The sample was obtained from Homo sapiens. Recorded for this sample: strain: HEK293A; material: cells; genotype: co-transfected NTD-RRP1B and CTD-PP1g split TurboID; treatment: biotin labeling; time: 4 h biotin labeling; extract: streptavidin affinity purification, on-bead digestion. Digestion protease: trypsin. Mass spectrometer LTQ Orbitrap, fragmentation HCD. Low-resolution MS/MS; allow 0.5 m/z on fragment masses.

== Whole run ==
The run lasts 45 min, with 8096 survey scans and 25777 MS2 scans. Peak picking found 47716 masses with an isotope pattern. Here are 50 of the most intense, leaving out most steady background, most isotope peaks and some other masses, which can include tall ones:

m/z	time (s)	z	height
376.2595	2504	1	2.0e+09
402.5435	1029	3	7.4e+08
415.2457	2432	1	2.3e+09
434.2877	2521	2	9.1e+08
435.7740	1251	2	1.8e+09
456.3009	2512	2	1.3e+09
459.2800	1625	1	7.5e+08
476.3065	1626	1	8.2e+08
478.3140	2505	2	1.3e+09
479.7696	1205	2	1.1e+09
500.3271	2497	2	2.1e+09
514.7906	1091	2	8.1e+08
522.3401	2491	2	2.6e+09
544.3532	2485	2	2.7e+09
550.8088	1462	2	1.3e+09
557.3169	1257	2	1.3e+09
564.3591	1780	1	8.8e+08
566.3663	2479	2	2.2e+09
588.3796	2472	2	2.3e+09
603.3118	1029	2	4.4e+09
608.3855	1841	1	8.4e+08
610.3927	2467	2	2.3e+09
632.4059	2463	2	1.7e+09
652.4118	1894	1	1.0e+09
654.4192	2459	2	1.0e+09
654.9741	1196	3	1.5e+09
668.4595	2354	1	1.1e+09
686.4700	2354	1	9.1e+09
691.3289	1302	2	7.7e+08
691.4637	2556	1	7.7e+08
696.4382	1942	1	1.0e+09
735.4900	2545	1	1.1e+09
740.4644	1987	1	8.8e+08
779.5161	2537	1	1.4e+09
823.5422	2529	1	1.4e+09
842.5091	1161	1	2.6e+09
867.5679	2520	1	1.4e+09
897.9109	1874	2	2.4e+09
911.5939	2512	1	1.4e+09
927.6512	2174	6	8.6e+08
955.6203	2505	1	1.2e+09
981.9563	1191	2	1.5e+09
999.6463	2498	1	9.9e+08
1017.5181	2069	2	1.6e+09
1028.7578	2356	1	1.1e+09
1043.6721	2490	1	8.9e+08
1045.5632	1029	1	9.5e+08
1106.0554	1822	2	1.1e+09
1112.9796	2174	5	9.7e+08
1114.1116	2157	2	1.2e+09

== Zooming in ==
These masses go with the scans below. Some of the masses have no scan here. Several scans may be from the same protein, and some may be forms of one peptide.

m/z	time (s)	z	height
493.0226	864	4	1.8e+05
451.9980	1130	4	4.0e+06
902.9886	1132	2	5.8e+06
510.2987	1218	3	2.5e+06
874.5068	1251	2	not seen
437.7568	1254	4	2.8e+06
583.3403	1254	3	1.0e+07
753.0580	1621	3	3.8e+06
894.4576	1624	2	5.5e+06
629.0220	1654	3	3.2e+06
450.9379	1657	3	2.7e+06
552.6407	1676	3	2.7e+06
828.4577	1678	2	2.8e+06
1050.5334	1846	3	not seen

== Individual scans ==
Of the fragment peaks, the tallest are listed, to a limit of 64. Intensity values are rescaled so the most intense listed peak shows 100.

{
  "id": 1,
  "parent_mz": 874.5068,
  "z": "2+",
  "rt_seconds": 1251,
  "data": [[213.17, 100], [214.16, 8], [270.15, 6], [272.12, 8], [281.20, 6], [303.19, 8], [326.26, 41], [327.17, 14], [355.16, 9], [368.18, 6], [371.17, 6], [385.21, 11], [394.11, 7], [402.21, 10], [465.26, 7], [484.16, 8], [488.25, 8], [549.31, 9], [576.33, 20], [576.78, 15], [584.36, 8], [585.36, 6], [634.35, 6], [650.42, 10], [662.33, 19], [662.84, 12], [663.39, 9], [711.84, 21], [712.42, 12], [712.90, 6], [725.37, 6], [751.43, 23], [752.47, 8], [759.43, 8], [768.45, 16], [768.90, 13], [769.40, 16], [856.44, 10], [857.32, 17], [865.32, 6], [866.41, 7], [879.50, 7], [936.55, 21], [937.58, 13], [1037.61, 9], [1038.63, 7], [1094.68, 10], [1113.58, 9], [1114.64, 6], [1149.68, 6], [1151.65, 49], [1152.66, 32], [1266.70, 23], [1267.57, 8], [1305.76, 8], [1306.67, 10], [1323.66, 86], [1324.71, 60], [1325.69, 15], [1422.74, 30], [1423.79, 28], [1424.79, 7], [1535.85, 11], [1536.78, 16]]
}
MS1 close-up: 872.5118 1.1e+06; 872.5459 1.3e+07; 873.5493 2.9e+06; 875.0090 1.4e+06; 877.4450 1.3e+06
Proposed peptides:
* LVLVGDGGTGKTTFVKR (prob. 99%)
Source protein: GTP-binding nuclear protein Ran (RAN, P62826)
Peaks accounted for: b2 (213.17), y2 (303.19), b3 (326.26), y3-17 (385.21), y3 (402.21), b5-17 (465.26), y4 (549.31), y11^2+ (576.33), y5 (650.42), y13^2+ (662.33), y14^2+ (711.84), y6 (751.43), y6 isotope (752.47), y15-18^2+ (759.43), y15^2+ (768.45), y7 (879.50), y8 (936.55), y8 isotope (937.58), y9 (1037.61), y9 isotope (1038.63), y10 (1094.68), y11 (1151.65), y11 isotope (1152.66), y12 (1266.70), y12 isotope (1267.57), y13-18 (1305.76), y13-17 (1306.67), y13 (1323.66), y13 isotope (1324.71), y14 (1422.74), y14 isotope (1423.79), y15 (1535.85)

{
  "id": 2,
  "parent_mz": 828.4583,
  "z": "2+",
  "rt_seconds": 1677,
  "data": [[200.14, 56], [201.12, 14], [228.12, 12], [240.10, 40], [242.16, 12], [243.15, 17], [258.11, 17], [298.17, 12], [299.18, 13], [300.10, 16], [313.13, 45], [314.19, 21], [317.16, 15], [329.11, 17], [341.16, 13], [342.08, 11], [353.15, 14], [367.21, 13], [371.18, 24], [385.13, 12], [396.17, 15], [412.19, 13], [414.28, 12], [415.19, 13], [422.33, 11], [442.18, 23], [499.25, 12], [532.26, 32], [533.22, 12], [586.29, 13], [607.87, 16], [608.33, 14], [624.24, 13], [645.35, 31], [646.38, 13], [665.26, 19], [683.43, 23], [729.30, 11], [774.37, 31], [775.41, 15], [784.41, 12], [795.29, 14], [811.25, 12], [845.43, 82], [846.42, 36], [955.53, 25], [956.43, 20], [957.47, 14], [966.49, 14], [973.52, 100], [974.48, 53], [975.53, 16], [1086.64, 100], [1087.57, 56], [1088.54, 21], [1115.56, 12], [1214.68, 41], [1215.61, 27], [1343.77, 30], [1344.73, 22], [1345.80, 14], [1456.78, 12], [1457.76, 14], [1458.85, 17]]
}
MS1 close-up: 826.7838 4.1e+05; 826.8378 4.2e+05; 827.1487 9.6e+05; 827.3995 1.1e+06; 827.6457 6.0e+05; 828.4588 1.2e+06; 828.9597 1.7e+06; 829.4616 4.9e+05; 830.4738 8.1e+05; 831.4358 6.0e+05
Proposed peptides:
* AQLEKLQAEISQAAR (prob. 99%)
Source protein: U4/U6 small nuclear ribonucleoprotein Prp3 (PRPF3, O43395)
Peaks accounted for: b2 (200.14), y2-18 (228.12), y3-18 (299.18), y3-17 (300.10), b3 (313.13), y3 (317.16), a4 or y8-18^2+ (414.28), b4 (442.18), y5 (532.26), y5 isotope (533.22), y11^2+ (607.87), y6 (645.35), y6 isotope (646.38), b6 (683.43), y7 (774.37), y7 isotope (775.41), y8 (845.43), y8 isotope (846.42), y9-18 (955.53), y9 (973.52), y9 isotope (974.48), y10 (1086.64), y10 isotope (1087.57), y11 (1214.68), y11 isotope (1215.61), y12 (1343.77), y12 isotope (1344.73), y13 (1456.78)

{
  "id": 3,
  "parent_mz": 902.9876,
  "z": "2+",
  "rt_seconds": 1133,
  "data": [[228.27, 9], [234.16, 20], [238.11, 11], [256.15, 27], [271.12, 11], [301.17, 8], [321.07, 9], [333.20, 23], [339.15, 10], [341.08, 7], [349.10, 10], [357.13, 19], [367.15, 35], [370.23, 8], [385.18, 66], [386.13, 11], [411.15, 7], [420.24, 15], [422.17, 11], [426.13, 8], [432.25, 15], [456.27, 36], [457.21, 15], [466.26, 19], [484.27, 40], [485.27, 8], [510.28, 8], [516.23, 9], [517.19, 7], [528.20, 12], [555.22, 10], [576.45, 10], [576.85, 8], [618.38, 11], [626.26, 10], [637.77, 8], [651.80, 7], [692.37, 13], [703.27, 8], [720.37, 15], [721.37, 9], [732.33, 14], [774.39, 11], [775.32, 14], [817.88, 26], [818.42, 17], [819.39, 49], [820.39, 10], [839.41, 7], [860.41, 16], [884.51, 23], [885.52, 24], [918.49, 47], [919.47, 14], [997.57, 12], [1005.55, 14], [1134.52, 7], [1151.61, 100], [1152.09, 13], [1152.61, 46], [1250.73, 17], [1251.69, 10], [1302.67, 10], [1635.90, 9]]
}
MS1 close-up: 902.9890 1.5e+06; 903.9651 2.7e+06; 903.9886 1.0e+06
Proposed peptides:
* AVPGTEVPGHKNWVVSK (prob. 99%)
Source protein: Nucleolar protein 8 (NOL8, Q76FK4)
Peaks accounted for: y2 (234.16), y3 (333.20), b5 (426.13), y4 (432.25), b6 (555.22), y10^2+ (576.45), y5 (618.38), a7 or y11^2+ (626.26), y6 (732.33), y15^2+ (817.88), y7 (860.41), y8 (997.57), y10-17 (1134.52), y10 (1151.61), y11 (1250.73), y11 isotope (1251.69)

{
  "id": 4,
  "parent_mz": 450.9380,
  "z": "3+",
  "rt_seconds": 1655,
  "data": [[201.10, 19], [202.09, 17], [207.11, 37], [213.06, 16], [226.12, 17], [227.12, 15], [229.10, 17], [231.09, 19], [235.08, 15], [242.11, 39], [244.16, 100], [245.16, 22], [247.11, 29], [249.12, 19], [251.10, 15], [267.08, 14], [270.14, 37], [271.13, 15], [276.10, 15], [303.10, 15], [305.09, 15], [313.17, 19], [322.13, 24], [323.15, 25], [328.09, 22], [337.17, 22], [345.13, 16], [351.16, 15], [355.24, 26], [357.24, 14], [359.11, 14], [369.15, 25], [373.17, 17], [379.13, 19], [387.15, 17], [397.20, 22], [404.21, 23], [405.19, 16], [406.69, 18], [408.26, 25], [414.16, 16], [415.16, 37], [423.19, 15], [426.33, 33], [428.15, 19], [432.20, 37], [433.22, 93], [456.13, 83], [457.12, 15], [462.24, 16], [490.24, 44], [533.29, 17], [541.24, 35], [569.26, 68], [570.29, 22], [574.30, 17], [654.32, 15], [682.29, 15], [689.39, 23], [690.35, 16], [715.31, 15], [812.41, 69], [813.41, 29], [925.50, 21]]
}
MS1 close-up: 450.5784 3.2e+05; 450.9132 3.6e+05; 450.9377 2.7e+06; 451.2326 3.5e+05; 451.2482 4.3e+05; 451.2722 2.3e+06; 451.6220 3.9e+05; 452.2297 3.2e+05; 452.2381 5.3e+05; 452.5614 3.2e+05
Proposed peptides:
* LAIKLPDDQIPK (prob. 55%)
Source protein: ATP-dependent 6-phosphofructokinase, platelet type (PFKP, Q01813), if the peptide is right
Peaks accounted for: y2-18 (226.12), y2 (244.16), a3 or b5^2+ (270.14), y3 (357.24), y7^2+ (406.69), b4-18 (408.26), b4 (426.33), y6 (715.31), y7 (812.41), y7 isotope (813.41), y8 (925.50)

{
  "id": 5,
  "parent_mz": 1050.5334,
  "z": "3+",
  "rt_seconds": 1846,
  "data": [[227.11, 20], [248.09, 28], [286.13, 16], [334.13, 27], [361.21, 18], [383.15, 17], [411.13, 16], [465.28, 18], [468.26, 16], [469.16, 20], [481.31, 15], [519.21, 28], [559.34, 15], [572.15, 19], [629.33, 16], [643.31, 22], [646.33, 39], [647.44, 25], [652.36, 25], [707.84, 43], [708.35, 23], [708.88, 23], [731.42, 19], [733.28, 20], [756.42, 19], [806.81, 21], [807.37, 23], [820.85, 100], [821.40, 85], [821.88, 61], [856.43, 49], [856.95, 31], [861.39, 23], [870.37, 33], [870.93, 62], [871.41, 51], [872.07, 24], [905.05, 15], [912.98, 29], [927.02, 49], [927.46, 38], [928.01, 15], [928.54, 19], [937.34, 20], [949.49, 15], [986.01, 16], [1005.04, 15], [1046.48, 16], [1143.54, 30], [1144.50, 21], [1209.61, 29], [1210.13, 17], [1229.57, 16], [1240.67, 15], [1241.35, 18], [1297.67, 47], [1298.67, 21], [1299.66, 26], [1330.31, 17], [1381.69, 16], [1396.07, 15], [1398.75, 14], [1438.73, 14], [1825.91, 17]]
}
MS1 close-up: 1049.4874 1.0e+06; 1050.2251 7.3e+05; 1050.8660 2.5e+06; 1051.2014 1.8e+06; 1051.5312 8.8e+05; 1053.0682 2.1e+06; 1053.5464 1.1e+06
Proposed peptides:
* RIPRFEEVEEEPEVIPGPPSESPGMLTK (prob. 99%)
Source protein: U4/U6 small nuclear ribonucleoprotein Prp3 (PRPF3, O43395)
Peaks accounted for: y2 (248.09), y3 (361.21), y6-17 (629.33), b10^2+ (643.31), y6 (646.33), b5-18 (652.36), b11^2+ (707.84), y7 (733.28), b12^2+ (756.42), b13^2+ (820.85), b14-18^2+ (861.39), b14^2+ (870.93), b15^2+ (927.02), y9 (949.49), y10 (1046.48), y11 (1143.54), y23^2+ (1240.67), y13 (1297.67), y13 isotope (1298.67)

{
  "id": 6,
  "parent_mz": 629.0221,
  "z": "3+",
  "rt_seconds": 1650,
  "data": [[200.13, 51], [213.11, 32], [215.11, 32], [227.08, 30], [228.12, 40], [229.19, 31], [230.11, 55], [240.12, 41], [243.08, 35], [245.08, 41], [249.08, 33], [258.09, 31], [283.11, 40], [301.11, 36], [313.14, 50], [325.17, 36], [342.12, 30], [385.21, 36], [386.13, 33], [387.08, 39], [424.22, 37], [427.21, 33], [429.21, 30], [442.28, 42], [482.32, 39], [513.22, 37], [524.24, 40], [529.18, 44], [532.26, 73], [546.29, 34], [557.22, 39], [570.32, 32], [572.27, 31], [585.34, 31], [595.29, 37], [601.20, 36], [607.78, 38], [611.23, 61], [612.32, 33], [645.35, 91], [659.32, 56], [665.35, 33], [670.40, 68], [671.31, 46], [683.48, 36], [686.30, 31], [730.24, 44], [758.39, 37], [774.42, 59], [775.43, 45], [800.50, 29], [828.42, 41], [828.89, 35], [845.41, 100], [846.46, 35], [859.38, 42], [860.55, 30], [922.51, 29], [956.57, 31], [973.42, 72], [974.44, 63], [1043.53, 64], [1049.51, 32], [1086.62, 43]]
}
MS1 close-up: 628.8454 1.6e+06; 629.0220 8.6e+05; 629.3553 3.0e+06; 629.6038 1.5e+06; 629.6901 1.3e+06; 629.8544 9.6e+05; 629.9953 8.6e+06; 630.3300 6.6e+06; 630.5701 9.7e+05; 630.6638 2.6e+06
Compared with scan 2, this peptide measures about 229.14 Da heavier. Shared peaks include that scan's y5, y6, y7, y8, y9, y10 and y11^2+. Shifted by that mass: scan 2's b2 to 429.21 (b4 here).
Proposed peptides:
* TKAQLEKLQAEISQAAR (prob. 99%)
Source protein: U4/U6 small nuclear ribonucleoprotein Prp3 (PRPF3, O43395)
Peaks accounted for: b4^2+ (215.11), y2-18 (228.12), b2 (230.11), b3 (301.11), y4-18 (427.21), b4 (429.21), y5 (532.26), y11^2+ (607.78), y6 (645.35), y7 (774.42), y15^2+ (828.42), y8 (845.41), y8 isotope (846.46), y9 (973.42), y10 (1086.62)

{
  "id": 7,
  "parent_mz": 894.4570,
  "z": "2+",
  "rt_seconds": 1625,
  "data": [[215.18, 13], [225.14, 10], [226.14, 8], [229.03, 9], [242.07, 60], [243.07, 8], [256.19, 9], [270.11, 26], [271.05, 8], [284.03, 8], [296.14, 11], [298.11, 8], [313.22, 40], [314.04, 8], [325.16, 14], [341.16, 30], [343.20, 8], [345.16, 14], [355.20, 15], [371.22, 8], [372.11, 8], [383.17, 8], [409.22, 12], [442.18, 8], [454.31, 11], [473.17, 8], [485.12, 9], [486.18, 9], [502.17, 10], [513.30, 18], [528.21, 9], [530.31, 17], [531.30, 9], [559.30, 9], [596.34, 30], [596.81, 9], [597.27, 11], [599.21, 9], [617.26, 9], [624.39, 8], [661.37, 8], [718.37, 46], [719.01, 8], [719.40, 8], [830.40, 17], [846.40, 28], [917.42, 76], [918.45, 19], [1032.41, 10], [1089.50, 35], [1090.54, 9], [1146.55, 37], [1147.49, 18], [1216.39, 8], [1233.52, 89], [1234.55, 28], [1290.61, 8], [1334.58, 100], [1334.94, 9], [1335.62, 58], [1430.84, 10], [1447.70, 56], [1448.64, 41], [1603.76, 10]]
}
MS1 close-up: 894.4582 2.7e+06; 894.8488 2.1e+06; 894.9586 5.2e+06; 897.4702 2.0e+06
Proposed peptides:
* AIGVLTSGGDAQGMNAAVR (prob. 99%)
Source protein: ATP-dependent 6-phosphofructokinase, platelet type (PFKP, Q01813) (or a close relative)
Peaks accounted for: b3-17 (225.14), b3 (242.07), y2-18 (256.19), a4 (313.22), b4 (341.16), y3 (345.16), b5 (454.31), y5-17 (513.30), y5 (530.31), y13^2+ (617.26), b7-18 (624.39), y6 (661.37), y7 (718.37), y8 (846.40), y9 (917.42), y9 isotope (918.45), y10 (1032.41), y11 (1089.50), y11 isotope (1090.54), y12 (1146.55), y12 isotope (1147.49), y13-17 (1216.39), y13 (1233.52), y13 isotope (1234.55), y14 (1334.58), y15 (1447.70), y15 isotope (1448.64), y17 (1603.76)

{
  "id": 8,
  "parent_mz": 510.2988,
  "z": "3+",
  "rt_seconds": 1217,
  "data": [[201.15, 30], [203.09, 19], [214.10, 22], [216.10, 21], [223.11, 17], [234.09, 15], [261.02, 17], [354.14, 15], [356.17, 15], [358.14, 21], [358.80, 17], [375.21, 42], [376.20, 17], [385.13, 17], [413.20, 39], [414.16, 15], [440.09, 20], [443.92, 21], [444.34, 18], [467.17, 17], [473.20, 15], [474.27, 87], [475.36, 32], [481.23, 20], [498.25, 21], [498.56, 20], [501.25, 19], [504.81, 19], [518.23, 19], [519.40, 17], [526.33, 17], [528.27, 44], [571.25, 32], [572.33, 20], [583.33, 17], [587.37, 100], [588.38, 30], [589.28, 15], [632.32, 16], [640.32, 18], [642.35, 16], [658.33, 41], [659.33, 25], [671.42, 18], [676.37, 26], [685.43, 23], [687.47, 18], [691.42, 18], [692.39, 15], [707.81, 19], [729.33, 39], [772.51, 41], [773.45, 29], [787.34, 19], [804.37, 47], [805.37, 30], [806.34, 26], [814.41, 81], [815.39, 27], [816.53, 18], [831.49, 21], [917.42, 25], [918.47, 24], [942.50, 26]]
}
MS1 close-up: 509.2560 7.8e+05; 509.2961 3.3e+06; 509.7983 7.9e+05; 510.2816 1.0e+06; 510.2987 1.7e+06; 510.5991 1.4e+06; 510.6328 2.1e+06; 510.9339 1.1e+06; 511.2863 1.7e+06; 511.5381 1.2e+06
Proposed peptides:
* EVRADSVGKLVTVR (prob. 99%)
Source protein: DNA replication licensing factor MCM7 (MCM7, P33993)
Peaks accounted for: a2 (201.15), y3 (375.21), b3 (385.13), y4 (474.27), y4 isotope (475.36), b10^2+ (528.27), b5 (571.25), y5 (587.37), y5 isotope (588.38), b6-18 (640.32), b6 (658.33), y7 (772.51), b8 (814.41), b8 isotope (815.39), b9 (942.50)

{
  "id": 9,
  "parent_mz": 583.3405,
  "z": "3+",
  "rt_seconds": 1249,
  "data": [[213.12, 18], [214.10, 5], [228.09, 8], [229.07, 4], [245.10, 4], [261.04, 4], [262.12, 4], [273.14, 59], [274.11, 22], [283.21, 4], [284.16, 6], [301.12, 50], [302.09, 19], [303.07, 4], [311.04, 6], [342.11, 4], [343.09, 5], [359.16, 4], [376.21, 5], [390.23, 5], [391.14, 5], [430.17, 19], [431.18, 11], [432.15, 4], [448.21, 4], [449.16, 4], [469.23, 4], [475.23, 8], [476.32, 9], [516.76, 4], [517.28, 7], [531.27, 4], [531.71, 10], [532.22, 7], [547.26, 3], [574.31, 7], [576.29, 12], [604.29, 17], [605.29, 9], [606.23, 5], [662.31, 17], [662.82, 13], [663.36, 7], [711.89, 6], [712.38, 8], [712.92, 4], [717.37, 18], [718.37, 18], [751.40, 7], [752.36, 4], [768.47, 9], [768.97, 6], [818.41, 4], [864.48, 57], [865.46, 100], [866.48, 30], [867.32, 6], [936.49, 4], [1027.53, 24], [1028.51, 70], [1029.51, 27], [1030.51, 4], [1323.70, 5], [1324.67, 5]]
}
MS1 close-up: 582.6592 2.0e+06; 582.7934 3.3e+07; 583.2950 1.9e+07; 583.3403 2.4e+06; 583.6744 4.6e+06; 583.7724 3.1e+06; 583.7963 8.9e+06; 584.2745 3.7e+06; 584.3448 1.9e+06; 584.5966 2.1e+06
Same neutral mass as scan 1, at another charge and at about the same time. The peaks in common include scan 1's b2, y6, y8, y11^2+, y13, y13^2+, y14^2+ and y15^2+.
Proposed peptides:
* LVLVGDGGTGKTTFVKR (prob. 90%)
Source protein: GTP-binding nuclear protein Ran (RAN, P62826)
Peaks accounted for: b2 (213.12), y6^2+ (376.21), y14^3+ (475.23), y4-18 (531.27), y11^2+ (576.29), y13^2+ (662.31), y14^2+ (711.89), y6 (751.40), y6 isotope (752.36), y15^2+ (768.47), y8 (936.49), y13 (1323.70), y13 isotope (1324.67)

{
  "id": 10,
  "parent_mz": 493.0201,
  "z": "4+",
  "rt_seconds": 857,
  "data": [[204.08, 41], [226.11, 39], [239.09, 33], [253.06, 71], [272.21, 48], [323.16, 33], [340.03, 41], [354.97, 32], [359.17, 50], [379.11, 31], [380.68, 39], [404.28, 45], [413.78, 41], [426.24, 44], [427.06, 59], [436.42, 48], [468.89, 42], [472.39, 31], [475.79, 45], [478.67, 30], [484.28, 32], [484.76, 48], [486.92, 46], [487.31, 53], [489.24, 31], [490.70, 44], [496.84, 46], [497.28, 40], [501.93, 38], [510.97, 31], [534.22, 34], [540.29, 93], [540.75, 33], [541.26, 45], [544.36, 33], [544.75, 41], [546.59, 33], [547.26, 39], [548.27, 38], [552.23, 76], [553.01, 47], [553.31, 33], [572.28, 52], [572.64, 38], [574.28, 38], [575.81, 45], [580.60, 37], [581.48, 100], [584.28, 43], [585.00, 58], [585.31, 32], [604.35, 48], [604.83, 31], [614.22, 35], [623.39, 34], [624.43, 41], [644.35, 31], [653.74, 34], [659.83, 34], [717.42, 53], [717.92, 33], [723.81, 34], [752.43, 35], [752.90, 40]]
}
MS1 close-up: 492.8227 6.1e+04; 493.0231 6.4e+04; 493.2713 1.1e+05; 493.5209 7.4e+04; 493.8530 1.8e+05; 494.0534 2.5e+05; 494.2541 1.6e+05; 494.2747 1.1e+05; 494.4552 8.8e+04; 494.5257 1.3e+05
Proposed peptides: no confident match

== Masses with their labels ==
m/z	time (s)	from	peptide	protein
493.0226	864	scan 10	unknown	-
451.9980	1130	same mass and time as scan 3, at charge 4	AVPGTEVPGHKNWVVSK	NOL8
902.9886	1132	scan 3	AVPGTEVPGHKNWVVSK	NOL8
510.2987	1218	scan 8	EVRADSVGKLVTVR	MCM7
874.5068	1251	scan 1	LVLVGDGGTGKTTFVKR	RAN
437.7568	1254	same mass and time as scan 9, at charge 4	LVLVGDGGTGKTTFVKR	RAN
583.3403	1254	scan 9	LVLVGDGGTGKTTFVKR	RAN
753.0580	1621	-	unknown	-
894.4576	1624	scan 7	AIGVLTSGGDAQGMNAAVR	PFKP (or a close relative)
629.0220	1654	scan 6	TKAQLEKLQAEISQAAR	PRPF3
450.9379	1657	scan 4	LAIKLPDDQIPK (uncertain)	PFKP, if the peptide is right
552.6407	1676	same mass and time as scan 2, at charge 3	AQLEKLQAEISQAAR	PRPF3
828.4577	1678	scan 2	AQLEKLQAEISQAAR	PRPF3
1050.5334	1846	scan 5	RIPRFEEVEEEPEVIPGPPSESPGMLTK	PRPF3

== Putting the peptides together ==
- Scans 2, 5 and 6: 3 peptides of U4/U6 small nuclear ribonucleoprotein Prp3 (PRPF3, O43395). These scans cover residues 112-139 and 344-360 of its 683 residues.